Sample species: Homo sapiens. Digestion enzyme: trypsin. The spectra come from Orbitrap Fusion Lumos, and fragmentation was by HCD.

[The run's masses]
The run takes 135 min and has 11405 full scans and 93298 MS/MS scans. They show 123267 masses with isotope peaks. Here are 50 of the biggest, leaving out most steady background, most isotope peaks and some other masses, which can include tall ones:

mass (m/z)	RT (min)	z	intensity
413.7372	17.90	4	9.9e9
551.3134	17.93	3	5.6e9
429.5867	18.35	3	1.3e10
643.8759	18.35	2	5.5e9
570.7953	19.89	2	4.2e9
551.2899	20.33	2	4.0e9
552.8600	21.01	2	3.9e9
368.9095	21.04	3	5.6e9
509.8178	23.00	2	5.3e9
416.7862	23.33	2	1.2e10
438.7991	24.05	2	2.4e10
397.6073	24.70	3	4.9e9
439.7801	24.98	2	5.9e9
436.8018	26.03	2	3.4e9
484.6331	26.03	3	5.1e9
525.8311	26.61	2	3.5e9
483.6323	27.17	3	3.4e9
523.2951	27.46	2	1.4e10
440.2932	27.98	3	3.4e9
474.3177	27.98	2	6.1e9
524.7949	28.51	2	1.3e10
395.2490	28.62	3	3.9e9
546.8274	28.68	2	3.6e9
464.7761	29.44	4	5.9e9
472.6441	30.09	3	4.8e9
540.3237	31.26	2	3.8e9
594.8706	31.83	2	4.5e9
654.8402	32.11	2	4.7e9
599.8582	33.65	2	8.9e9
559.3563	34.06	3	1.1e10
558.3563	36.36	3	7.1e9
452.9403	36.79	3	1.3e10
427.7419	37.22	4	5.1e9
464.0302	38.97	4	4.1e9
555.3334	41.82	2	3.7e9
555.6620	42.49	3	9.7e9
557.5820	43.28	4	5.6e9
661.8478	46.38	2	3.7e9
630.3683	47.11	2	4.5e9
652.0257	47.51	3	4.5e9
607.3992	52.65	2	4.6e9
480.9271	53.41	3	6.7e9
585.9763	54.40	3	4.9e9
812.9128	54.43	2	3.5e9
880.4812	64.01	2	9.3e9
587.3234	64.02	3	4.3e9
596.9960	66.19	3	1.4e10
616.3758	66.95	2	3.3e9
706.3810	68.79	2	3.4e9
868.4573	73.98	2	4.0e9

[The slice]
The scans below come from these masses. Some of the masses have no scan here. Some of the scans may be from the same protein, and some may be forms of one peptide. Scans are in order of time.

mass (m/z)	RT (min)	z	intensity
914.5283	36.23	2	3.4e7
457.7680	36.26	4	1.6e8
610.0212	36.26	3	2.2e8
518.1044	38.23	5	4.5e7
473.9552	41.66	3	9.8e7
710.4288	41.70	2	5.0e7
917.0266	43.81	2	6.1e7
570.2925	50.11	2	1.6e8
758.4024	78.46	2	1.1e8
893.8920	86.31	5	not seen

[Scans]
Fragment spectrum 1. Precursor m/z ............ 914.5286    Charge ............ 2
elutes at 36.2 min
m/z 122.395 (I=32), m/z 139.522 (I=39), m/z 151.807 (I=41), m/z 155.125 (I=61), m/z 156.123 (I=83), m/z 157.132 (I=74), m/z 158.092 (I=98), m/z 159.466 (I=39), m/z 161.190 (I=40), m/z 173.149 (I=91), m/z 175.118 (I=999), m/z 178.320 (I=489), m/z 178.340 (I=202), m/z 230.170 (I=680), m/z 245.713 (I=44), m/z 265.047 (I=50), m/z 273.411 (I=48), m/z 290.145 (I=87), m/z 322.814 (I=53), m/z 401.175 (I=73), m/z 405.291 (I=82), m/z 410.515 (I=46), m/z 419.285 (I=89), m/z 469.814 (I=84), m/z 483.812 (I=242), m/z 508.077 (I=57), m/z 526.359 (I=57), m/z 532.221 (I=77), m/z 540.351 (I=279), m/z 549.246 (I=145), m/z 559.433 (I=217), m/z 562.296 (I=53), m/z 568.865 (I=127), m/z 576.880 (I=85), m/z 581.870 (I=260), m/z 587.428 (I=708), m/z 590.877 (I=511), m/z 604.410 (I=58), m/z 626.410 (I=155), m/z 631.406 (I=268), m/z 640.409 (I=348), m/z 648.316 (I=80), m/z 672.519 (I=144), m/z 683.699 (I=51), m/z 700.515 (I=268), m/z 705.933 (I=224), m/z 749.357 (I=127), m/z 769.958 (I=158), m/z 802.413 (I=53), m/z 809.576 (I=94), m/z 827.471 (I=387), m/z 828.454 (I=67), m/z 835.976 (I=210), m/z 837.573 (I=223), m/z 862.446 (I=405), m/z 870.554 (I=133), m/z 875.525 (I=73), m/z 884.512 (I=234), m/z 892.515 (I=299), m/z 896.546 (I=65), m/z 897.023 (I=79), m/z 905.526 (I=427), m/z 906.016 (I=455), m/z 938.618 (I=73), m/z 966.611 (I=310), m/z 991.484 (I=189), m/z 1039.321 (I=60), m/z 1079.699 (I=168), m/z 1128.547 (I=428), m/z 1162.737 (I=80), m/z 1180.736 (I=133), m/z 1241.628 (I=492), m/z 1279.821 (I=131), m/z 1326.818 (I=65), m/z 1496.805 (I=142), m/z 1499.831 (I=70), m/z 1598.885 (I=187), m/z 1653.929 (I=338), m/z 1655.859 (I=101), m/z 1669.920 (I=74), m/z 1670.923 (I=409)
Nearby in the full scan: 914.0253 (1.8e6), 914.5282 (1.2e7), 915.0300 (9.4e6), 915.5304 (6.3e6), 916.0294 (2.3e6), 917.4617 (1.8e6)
Interpreted peaks: 175.118 y1 +R, 290.145 y2 +D, 549.246 y4 +MQ, 648.316 y5 +V, 749.357 y6 +T, 862.446 y7 +L, 991.484 y8 +E, 1128.547 y9 +H, 1241.628 y10 +L, 587.428 b1 +(+229.16)-K(+229.16), 700.515 b2 +L, 837.573 b3 +H, 966.611 b4 +E, 1079.699 b5 +L, 540.351 b5(2+), 1180.736 b6 +T, 590.877 b6(2+), 1279.821 b7 +V, 640.409 b7(2+), 705.933 b8(2+) +M, 769.958 b9(2+) +Q, 1653.929 b10 +D, 827.471 b10(2+), 158.092 y1-NH3, 401.175 y3-NH3, 532.221 y4-NH3, 1162.737 b6-H2O, 581.870 b6-H2O(2+), 631.406 b7-H2O(2+), 559.433 a1, 672.519 a2, 809.576 a3, 938.618 a4, 905.526 prec-H2O(2+), 906.016 prec-NH3(2+), 230.170 cleaved tag
Candidate: (+229.16)-K(+229.16)LHELTVMQDR, probability 0.99
From: Kinesin-1 heavy chain (KIF5B, P33176)

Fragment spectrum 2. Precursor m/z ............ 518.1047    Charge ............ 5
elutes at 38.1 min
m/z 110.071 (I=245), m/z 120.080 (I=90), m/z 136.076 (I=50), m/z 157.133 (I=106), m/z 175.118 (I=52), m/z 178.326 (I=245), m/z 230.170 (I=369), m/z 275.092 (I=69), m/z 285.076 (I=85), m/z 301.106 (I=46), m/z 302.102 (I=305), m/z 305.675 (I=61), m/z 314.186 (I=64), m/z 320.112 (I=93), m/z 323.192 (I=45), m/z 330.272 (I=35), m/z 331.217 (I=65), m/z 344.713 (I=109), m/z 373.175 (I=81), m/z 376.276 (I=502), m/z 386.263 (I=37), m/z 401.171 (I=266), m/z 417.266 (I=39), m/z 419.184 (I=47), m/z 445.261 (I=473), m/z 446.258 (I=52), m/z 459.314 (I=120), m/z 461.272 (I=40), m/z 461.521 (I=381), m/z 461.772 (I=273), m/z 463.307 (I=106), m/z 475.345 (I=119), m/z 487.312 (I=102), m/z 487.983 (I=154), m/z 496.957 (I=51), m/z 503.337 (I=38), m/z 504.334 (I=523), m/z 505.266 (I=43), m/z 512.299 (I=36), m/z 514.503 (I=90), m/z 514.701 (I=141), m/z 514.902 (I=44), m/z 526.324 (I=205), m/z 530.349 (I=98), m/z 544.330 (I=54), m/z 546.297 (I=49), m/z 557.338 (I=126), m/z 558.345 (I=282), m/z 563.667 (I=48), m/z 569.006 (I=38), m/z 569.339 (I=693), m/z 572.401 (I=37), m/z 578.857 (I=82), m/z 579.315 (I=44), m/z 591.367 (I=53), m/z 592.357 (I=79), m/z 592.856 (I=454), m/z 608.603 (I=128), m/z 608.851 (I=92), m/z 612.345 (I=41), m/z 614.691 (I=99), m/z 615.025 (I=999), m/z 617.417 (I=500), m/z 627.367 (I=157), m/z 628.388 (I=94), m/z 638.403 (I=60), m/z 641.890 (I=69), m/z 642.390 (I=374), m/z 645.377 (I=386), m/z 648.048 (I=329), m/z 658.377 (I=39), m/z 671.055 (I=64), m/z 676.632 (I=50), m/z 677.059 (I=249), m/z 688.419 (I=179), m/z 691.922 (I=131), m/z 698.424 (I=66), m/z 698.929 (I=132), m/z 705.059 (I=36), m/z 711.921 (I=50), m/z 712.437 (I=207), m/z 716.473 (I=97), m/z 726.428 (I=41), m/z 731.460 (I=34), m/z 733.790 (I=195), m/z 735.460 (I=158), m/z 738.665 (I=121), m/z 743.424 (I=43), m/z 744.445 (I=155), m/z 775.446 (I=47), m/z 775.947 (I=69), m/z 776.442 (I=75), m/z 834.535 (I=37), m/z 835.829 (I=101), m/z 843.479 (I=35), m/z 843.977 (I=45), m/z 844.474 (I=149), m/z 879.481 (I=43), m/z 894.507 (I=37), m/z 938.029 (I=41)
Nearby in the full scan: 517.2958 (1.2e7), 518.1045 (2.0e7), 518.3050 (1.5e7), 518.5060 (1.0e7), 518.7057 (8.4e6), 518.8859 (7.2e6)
Interpreted peaks: 376.276 y1 +K(+229.16), 475.345 y2 +V, 638.403 y3 +Y, 735.460 y4 +P, 834.535 y5 +V, 487.983 y8(3+) +K(+229.16)NR, 526.324 y9(3+) +D, 569.339 y10(3+) +E, 615.025 y11(3+) +H, 648.048 y12(3+) +V, 677.059 y13(3+) +S, 331.217 b1 +(+229.16)-T, 445.261 b2 +N, 558.345 b3 +L, 645.377 b4 +S, 744.445 b5 +V, 544.330 y7-NH3(2+), 627.367 b4-H2O, 417.266 a2, 530.349 a3, 514.503 prec-H2O(5+), 514.701 prec-NH3(5+), 110.071 Imm-H, 136.076 Imm-Y, 230.170 cleaved tag, 514.902 prec-NH3(5+) M+1
Candidate: (+229.16)-TNLSVHEDK(+229.16)NRVPYVK(+229.16), probability 0.99
From: Kinesin-1 heavy chain (KIF5B, P33176)

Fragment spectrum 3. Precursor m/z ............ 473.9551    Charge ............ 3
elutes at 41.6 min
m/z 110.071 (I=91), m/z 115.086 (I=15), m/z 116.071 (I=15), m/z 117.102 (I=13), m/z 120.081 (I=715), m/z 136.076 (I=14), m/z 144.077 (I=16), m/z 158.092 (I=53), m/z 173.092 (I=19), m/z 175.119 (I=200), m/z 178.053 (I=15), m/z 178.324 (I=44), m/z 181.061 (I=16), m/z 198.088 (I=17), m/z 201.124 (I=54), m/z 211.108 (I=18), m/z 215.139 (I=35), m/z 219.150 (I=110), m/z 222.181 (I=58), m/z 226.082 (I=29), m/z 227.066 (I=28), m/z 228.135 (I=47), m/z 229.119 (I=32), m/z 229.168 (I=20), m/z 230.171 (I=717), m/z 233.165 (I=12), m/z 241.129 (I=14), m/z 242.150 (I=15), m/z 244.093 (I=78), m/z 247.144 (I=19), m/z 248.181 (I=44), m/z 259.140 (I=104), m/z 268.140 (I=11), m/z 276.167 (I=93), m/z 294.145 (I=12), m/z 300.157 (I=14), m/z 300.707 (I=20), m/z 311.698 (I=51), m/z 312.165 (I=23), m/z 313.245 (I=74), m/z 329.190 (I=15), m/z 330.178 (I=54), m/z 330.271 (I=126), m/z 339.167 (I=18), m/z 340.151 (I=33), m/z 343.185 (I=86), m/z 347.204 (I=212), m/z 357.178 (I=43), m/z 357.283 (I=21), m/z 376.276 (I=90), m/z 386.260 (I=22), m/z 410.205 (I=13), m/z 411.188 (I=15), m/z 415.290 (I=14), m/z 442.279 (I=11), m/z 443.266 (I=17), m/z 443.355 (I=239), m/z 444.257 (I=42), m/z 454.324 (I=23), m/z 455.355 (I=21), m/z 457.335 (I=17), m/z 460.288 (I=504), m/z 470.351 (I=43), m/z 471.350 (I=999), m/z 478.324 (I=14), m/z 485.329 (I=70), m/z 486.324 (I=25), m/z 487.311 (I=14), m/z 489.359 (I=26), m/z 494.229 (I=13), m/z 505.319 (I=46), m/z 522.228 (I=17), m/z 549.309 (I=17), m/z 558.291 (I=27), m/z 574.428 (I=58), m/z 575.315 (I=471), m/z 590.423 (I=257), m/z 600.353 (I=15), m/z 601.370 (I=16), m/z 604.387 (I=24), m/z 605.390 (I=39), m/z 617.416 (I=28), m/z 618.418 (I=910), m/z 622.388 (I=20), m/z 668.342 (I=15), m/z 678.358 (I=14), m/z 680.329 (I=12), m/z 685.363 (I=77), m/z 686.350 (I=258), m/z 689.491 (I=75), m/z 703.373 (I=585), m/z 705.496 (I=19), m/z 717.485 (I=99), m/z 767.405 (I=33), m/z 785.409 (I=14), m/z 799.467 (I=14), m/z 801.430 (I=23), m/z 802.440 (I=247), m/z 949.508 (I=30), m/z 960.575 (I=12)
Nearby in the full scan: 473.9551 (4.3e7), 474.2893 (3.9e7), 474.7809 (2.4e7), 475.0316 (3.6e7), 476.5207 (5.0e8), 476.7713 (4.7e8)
Interpreted peaks: 175.119 y1 +R, 276.167 y2 +T, 347.204 y3 +A, 460.288 y4 +L, 575.315 y5 +D, 703.373 y6 +Q, 802.440 y7 +V, 949.508 y8 +F, 471.350 b2 +K(+229.16)L, 618.418 b3 +F, 717.485 b4 +V, 960.575 b6 +QD, 158.092 y1-NH3, 259.140 y2-NH3, 329.190 y3-H2O, 330.178 y3-NH3, 442.279 y4-H2O, 443.266 y4-NH3, 558.291 y5-NH3, 685.363 y6-H2O, 686.350 y6-NH3, 343.185 y6-H2O(2+), 785.409 y7-NH3, 454.324 b2-NH3, 300.707 b3-H2O(2+), 330.271 a1, 443.355 a2, 590.423 a3, 689.491 a4, 173.092 internal-AT, 201.124 internal-DL-CO, 219.150 internal-FV-CO, 228.135 internal-VQ, 229.119 internal-DL, 244.093 internal-QD, 247.144 internal-FV, 300.157 internal-DLA, 357.178 internal-QDL, 120.081 Imm-F, 230.171 cleaved tag
Candidate: K(+229.16)LFVQDLATR, probability 0.90 / (+229.16)-KLFVQDLATR, probability 0.10
The site of the modification is ambiguous.
From: Kinesin-1 heavy chain (KIF5B, P33176)

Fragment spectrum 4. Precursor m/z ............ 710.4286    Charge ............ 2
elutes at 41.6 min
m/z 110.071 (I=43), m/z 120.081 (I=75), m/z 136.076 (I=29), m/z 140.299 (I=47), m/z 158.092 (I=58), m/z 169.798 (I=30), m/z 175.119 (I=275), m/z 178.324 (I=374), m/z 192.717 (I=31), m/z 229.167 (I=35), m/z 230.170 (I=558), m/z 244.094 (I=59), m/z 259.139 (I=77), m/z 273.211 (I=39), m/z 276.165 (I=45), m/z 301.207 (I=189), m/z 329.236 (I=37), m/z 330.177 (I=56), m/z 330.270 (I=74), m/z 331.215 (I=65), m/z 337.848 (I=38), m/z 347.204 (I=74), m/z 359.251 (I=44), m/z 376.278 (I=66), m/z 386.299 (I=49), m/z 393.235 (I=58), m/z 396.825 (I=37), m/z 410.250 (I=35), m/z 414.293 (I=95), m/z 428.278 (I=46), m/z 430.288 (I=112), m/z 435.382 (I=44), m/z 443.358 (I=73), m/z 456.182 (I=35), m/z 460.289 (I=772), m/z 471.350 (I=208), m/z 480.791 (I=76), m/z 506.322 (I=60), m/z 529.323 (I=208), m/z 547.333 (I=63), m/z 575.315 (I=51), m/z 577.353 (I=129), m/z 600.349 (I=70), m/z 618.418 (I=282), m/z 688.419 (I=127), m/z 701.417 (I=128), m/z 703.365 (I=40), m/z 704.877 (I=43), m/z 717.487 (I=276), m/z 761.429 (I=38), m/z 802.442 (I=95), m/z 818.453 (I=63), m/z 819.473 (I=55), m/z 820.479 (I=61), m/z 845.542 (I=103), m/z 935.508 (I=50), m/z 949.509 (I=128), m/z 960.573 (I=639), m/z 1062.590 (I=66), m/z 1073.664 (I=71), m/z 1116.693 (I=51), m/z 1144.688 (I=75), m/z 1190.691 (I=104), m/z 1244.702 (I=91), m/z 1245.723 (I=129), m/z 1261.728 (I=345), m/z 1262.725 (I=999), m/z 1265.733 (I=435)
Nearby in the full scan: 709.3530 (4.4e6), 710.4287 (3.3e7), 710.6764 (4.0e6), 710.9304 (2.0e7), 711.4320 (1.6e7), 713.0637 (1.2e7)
The same neutral mass as scan 3, at another charge and at about the same time. Shared peaks include that scan's y1, y2, y3, y4, y5, y6, y7 and y8.
Interpreted peaks: 175.119 y1 +R, 276.165 y2 +T, 347.204 y3 +A, 460.289 y4 +L, 575.315 y5 +D, 703.365 y6 +Q, 802.442 y7 +V, 949.509 y8 +F, 1062.590 y9 +L, 471.350 b2 +K(+229.16)L, 618.418 b3 +F, 717.487 b4 +V, 845.542 b5 +Q, 960.573 b6 +D, 480.791 b6(2+), 1073.664 b7 +L, 1144.688 b8 +A, 158.092 y1-NH3, 259.139 y2-NH3, 330.177 y3-NH3, 330.270 a1, 443.358 a2, 1116.693 a8, 701.417 prec-H2O(2+), 244.094 internal-QD, 120.081 Imm-F, 230.170 cleaved tag
Candidate: K(+229.16)LFVQDLATR, probability 0.85 / (+229.16)-KLFVQDLATR, probability 0.15
The site of the modification is ambiguous.
From: Kinesin-1 heavy chain (KIF5B, P33176)

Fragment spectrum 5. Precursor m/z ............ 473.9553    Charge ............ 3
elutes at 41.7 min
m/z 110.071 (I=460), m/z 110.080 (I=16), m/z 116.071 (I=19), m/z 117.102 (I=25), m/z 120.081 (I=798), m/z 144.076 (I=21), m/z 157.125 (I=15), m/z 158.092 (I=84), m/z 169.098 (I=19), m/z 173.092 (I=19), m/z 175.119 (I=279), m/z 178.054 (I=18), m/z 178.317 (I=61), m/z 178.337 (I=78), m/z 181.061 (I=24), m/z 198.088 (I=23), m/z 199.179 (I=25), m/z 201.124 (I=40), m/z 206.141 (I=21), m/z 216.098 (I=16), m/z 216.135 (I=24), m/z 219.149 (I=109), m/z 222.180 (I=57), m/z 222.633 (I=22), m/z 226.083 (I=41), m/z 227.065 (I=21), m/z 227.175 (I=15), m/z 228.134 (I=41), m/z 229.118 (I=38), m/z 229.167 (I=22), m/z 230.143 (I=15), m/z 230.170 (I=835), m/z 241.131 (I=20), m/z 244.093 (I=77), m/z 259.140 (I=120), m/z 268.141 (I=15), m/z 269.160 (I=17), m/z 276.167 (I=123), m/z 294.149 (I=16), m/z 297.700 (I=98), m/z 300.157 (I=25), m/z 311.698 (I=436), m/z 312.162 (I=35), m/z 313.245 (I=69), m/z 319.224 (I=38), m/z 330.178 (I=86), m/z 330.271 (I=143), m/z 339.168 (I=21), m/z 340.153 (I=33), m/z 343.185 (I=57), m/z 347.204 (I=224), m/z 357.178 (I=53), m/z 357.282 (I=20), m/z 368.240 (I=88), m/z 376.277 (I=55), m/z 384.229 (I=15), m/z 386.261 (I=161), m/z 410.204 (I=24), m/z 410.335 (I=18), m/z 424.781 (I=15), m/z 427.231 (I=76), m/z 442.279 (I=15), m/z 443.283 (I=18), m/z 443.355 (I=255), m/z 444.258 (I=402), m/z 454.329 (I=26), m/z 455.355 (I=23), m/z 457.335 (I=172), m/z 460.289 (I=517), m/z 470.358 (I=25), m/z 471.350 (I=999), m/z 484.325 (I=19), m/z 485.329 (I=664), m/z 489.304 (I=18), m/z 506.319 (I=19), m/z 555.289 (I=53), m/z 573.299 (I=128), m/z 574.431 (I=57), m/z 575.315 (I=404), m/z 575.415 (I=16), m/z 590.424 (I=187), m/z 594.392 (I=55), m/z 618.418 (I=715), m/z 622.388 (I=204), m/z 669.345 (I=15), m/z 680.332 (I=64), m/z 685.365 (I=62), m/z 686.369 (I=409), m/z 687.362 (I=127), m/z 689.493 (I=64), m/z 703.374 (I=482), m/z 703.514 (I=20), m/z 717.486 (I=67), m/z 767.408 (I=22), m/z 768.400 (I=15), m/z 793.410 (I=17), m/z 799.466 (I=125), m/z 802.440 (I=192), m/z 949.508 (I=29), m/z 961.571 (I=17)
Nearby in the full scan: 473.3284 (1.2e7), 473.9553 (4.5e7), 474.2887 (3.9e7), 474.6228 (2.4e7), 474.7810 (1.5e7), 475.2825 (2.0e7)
Same precursor as scan 3 and at about the same time. The peaks in common include that scan's y1, y2, y3, y4, y5, y6, y7 and y8.
Interpreted peaks: 175.119 y1 +R, 276.167 y2 +T, 347.204 y3 +A, 460.289 y4 +L, 575.315 y5 +D, 703.374 y6 +Q, 802.440 y7 +V, 949.508 y8 +F, 471.350 b2 +K(+229.16)L, 618.418 b3 +F, 717.486 b4 +V, 158.092 y1-NH3, 259.140 y2-NH3, 330.178 y3-NH3, 442.279 y4-H2O, 685.365 y6-H2O, 343.185 y6-H2O(2+), 227.175 b2-H2O(2+), 330.271 a1, 443.355 a2, 590.424 a3, 689.493 a4, 173.092 internal-AT, 201.124 internal-DL-CO, 216.098 internal-QD-CO, 228.134 internal-VQ, 229.118 internal-DL, 244.093 internal-QD, 300.157 internal-DLA, 357.178 internal-QDL, 120.081 Imm-F, 230.170 cleaved tag
Candidate: K(+229.16)LFVQDLATR, probability 0.98
From: Kinesin-1 heavy chain (KIF5B, P33176)

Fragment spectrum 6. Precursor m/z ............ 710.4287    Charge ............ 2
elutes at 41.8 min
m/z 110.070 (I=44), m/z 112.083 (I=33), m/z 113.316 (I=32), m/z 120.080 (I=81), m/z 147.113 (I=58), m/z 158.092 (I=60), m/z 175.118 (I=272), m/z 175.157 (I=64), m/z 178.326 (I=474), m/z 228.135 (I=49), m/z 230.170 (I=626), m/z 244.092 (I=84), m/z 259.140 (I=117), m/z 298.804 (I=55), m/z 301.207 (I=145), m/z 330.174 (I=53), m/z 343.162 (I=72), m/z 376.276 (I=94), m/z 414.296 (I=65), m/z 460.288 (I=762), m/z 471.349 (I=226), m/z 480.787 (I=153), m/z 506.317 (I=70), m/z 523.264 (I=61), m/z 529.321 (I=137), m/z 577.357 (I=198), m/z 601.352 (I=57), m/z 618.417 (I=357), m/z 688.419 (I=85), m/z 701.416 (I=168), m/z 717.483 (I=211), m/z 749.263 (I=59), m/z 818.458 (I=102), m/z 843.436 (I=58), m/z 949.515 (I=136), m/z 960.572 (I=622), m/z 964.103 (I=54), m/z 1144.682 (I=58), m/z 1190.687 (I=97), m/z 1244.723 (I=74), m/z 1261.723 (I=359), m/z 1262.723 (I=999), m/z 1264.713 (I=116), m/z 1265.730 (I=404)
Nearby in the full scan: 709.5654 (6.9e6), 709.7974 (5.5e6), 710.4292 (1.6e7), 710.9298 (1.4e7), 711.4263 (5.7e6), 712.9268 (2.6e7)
The same precursor as scan 4 and at about the same time. Recurring here: that scan's b3, b4, b6, b6(2+), b8, y1, y4 and y8.
Interpreted peaks: 175.118 y1 +R, 460.288 y4 +LAT, 949.515 y8, 471.349 b2 +K(+229.16)L, 618.417 b3 +F, 717.483 b4 +V, 960.572 b6 +QD, 480.787 b6(2+), 1144.682 b8 +LA, 158.092 y1-NH3, 259.140 y2-NH3, 330.174 y3-NH3, 701.416 prec-H2O(2+), 228.135 internal-VQ, 244.092 internal-QD, 343.162 internal-VQD, 120.080 Imm-F, 230.170 cleaved tag
Candidate: K(+229.16)LFVQDLATR, probability 0.50 / (+229.16)-KLFVQDLATR, probability 0.25 / none of these, probability 0.25
The site of the modification is ambiguous.
From: Kinesin-1 heavy chain (KIF5B, P33176), if the peptide is right

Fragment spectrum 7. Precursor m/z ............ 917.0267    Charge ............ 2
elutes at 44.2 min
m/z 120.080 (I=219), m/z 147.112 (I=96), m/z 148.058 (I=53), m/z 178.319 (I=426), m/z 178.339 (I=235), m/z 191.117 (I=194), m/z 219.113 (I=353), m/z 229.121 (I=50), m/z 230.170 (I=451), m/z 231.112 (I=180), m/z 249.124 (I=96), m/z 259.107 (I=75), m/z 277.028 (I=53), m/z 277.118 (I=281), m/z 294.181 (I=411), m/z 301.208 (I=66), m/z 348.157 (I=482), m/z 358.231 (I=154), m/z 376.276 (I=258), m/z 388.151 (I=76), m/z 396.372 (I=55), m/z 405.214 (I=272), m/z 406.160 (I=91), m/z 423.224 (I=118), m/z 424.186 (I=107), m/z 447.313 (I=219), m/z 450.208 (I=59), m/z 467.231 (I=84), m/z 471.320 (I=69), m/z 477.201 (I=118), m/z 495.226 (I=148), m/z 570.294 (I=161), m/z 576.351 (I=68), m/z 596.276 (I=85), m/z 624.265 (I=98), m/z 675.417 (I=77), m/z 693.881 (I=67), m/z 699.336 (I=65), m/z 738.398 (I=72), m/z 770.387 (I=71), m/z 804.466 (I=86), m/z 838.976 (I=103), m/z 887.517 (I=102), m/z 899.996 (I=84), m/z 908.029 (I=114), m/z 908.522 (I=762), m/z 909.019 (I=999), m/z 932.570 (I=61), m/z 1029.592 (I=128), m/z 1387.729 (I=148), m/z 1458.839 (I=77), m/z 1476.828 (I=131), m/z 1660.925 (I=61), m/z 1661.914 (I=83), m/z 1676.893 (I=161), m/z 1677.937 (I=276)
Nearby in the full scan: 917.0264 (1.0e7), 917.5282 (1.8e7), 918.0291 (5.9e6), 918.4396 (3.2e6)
Interpreted peaks: 376.276 y1 +K(+229.16), 447.313 y2 +A, 576.351 y3 +E, 675.417 y4 +V, 804.466 y5 +E, 358.231 b1 +(+229.16)-Q, 471.320 b2 +I, 1029.592 b7, 693.881 b10(2+) +EVE, 908.029 prec-H2O(2+), 908.522 prec-NH3(2+), 230.170 cleaved tag, 909.019 prec-NH3(2+) M+1
Candidate: (+229.16)-QISSLRDEVEAK(+229.16), probability 0.99
From: Kinesin-1 heavy chain (KIF5B, P33176)

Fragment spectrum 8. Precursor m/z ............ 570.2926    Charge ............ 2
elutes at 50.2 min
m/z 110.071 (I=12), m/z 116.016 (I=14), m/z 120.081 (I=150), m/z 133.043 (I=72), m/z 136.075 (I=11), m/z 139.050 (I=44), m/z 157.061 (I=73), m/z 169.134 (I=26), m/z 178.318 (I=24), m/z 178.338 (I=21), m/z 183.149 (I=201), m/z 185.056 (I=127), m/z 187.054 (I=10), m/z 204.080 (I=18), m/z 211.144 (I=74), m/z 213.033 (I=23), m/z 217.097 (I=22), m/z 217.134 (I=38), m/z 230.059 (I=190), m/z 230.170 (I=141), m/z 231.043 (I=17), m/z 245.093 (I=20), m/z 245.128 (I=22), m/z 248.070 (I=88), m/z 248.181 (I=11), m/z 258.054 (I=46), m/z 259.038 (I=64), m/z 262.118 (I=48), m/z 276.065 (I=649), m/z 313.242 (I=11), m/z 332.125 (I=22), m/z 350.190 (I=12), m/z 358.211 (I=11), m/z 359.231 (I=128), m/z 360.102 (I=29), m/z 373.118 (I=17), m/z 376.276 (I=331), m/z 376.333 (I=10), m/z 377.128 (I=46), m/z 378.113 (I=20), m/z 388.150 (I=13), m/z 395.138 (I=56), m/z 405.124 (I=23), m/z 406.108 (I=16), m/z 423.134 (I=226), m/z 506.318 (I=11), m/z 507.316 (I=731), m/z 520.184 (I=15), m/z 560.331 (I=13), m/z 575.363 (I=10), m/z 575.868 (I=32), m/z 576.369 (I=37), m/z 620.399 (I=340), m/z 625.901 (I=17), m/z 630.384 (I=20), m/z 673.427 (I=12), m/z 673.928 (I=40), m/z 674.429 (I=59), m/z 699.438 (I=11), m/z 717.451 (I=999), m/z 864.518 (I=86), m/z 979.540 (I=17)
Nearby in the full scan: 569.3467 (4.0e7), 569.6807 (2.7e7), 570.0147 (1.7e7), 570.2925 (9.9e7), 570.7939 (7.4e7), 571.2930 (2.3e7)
Interpreted peaks: 376.276 y1 +K(+229.16), 507.316 y2 +M, 620.399 y3 +I, 717.451 y4 +P, 359.231 y4(2+), 864.518 y5 +F, 979.540 y6 +D, 276.065 b2 +C(+57.02)D, 423.134 b3 +F, 520.184 b4 +P, 699.438 y4-H2O, 258.054 b2-H2O, 405.124 b3-H2O, 133.043 a1, 248.070 a2, 395.138 a3, 183.149 internal-PI-CO, 211.144 internal-PI, 217.134 internal-FP-CO, 245.128 internal-FP, 358.211 internal-FPI, 120.081 Imm-F, 230.170 cleaved tag
Candidate: C(+57.02)DFPIMK(+229.16), probability 0.99
From: Lactoylglutathione lyase (GLO1, Q04760)

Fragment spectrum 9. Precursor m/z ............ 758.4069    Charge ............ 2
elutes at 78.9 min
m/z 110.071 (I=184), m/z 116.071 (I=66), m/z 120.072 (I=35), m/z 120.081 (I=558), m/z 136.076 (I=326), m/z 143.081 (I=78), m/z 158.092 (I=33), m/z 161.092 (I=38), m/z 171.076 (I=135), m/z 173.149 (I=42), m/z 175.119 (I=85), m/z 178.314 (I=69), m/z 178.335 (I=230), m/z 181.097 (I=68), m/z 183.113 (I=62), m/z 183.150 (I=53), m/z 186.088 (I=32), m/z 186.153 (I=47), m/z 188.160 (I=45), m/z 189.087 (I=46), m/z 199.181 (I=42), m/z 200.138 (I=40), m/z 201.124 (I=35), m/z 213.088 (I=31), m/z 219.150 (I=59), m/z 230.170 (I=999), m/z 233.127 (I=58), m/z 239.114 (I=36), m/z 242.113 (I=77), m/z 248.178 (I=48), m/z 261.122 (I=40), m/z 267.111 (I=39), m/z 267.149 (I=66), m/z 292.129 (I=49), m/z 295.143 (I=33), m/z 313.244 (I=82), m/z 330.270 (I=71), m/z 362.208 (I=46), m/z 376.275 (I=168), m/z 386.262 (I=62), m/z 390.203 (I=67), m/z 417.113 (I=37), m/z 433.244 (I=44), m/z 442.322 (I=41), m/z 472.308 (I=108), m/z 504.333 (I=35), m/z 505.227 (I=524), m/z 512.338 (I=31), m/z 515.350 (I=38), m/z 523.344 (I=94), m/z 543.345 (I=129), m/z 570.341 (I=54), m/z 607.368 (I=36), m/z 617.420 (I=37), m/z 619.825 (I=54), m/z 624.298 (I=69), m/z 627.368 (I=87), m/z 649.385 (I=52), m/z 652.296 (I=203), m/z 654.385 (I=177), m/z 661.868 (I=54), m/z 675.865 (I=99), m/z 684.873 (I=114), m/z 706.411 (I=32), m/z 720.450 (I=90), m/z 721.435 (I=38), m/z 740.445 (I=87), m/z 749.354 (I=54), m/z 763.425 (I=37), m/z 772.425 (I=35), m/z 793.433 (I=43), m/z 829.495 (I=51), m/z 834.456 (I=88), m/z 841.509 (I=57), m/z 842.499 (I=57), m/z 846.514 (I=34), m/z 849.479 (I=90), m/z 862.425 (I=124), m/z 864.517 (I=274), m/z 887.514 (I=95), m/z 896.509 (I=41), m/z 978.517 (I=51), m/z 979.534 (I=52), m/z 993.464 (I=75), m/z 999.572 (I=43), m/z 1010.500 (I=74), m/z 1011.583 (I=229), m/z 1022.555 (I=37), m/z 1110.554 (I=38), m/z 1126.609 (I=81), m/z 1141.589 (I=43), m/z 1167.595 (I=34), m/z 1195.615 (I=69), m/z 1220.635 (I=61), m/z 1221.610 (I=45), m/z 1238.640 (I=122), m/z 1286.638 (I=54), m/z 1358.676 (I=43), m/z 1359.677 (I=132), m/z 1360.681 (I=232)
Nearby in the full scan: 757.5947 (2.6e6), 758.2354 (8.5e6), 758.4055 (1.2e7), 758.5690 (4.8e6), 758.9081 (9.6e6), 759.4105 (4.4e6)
Interpreted peaks: 523.344 y2 +K(+229.16)F, 654.385 y3 +M, 864.517 y5 +PI, 1011.583 y6 +F, 1126.609 y7 +D, 390.203 b1 +(+229.16)-C(+57.02), 505.227 b2 +D, 652.296 b3 +F, 749.354 b4 +P, 862.425 b5 +I, 993.464 b6 +M, 675.865 b7(2+) +K(+229.16), 362.208 a1, 624.298 a3, 120.081 Imm-F, 230.170 cleaved tag
Candidate: (+229.16)-C(+57.02)DFPIMK(+229.16)F, probability 0.99
From: Lactoylglutathione lyase (GLO1, Q04760)

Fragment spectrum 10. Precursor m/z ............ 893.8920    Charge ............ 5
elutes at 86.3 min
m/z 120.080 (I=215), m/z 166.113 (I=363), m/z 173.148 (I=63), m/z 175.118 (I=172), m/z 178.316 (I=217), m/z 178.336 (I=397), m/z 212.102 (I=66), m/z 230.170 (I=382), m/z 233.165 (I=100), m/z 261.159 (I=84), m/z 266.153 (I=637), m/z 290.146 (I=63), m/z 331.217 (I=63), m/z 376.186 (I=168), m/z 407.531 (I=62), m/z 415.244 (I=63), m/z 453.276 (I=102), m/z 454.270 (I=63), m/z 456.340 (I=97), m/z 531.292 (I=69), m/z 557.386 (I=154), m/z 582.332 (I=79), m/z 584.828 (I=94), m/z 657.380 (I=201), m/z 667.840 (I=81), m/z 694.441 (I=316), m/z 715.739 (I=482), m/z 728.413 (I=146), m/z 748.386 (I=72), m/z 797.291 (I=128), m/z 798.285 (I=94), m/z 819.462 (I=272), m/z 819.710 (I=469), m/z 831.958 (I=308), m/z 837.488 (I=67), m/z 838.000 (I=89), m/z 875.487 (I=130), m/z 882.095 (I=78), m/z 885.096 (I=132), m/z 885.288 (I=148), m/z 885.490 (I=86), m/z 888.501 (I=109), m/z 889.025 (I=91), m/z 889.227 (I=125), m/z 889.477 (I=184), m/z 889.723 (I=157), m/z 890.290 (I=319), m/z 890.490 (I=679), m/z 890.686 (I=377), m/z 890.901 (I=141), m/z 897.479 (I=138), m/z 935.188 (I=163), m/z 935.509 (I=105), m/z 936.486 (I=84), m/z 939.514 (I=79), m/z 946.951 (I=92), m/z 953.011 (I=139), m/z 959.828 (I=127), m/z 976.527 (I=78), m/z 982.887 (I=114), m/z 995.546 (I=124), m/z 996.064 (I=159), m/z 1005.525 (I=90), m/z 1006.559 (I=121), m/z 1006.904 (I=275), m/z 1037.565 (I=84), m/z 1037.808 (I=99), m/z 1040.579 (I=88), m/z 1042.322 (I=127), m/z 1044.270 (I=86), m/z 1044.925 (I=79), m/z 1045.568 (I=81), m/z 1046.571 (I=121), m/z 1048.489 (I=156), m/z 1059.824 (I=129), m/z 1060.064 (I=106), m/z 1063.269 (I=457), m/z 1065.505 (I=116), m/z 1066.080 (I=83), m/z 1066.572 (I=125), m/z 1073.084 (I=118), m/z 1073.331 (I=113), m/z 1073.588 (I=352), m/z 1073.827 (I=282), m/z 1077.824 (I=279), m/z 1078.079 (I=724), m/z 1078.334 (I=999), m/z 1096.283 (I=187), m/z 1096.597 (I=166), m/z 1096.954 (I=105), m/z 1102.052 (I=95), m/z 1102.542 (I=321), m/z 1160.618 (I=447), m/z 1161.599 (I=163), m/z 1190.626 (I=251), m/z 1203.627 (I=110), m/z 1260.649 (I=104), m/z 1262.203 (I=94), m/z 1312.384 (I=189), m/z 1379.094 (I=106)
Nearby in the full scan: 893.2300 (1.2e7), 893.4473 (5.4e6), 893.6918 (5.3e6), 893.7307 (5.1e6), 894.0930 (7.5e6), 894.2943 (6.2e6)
Interpreted peaks: 175.118 y1 +R, 331.217 y2 +R, 166.113 y2(2+), 531.292 y4 +AE, 266.153 y4(2+), 1065.505 y9, 667.840 y12(2+) +GVI, 1073.084 y18(2+), 715.739 y18(3+), 415.244 b2 +(+229.16)-AN, 657.380 b4 +LE, 728.413 b5 +A, 875.487 b6 +F, 976.527 b7 +T, 1190.626 b9 +VD, 831.958 b11(2+) +K(+229.16)D, 888.501 b12(2+) +I, 1160.618 b17(2+), 982.887 b21(3+), 1006.559 b22(3+) +A, 1044.270 b23(3+) +I, 1063.269 b24(3+) +G, 1096.283 b25(3+) +V, 1048.489 y9-NH3, 1260.649 y11-NH3, 1037.565 b15-NH3(2+), 890.290 prec-NH3(5+), 120.080 Imm-F, 230.170 cleaved tag, 890.490 prec-NH3(5+) M+1, 890.686 prec-NH3(5+) M+2, 1073.588 y18(2+) M+1
Candidate: (+229.16)-ANLEAFTVDK(+229.16)DITLTNDK(+229.16)PATAIGVIGNFTDAERR at M+1, probability 0.98
From: Kinesin-1 heavy chain (KIF5B, P33176)

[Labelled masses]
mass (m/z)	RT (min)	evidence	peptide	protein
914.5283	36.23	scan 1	(+229.16)-K(+229.16)LHELTVMQDR	KIF5B
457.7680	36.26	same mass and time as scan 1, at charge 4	(+229.16)-K(+229.16)LHELTVMQDR	KIF5B
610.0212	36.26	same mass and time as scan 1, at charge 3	(+229.16)-K(+229.16)LHELTVMQDR	KIF5B
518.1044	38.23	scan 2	(+229.16)-TNLSVHEDK(+229.16)NRVPYVK(+229.16)	KIF5B
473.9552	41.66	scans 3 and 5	K(+229.16)LFVQDLATR	KIF5B
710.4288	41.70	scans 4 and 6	K(+229.16)LFVQDLATR (site uncertain)	KIF5B
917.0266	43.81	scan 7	(+229.16)-QISSLRDEVEAK(+229.16)	KIF5B
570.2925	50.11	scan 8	C(+57.02)DFPIMK(+229.16)	GLO1
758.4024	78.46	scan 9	(+229.16)-C(+57.02)DFPIMK(+229.16)F	GLO1
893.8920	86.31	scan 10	(+229.16)-ANLEAFTVDK(+229.16)DITLTNDK(+229.16)PATAIGVIGNFTDAERR at M+1	KIF5B

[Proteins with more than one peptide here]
- Scans 1, 2, 3, 4, 5, 7 and 10: 5 peptides of Kinesin-1 heavy chain (KIF5B, P33176). These scans cover residues 151-166, 385-419, 715-726, 764-774 and 801-810 of its 963 residues. Scan 6 may belong here too.
- Scans 8 and 9: 2 peptides of Lactoylglutathione lyase (GLO1, Q04760). These scans cover residues 61-68 of its 184 residues.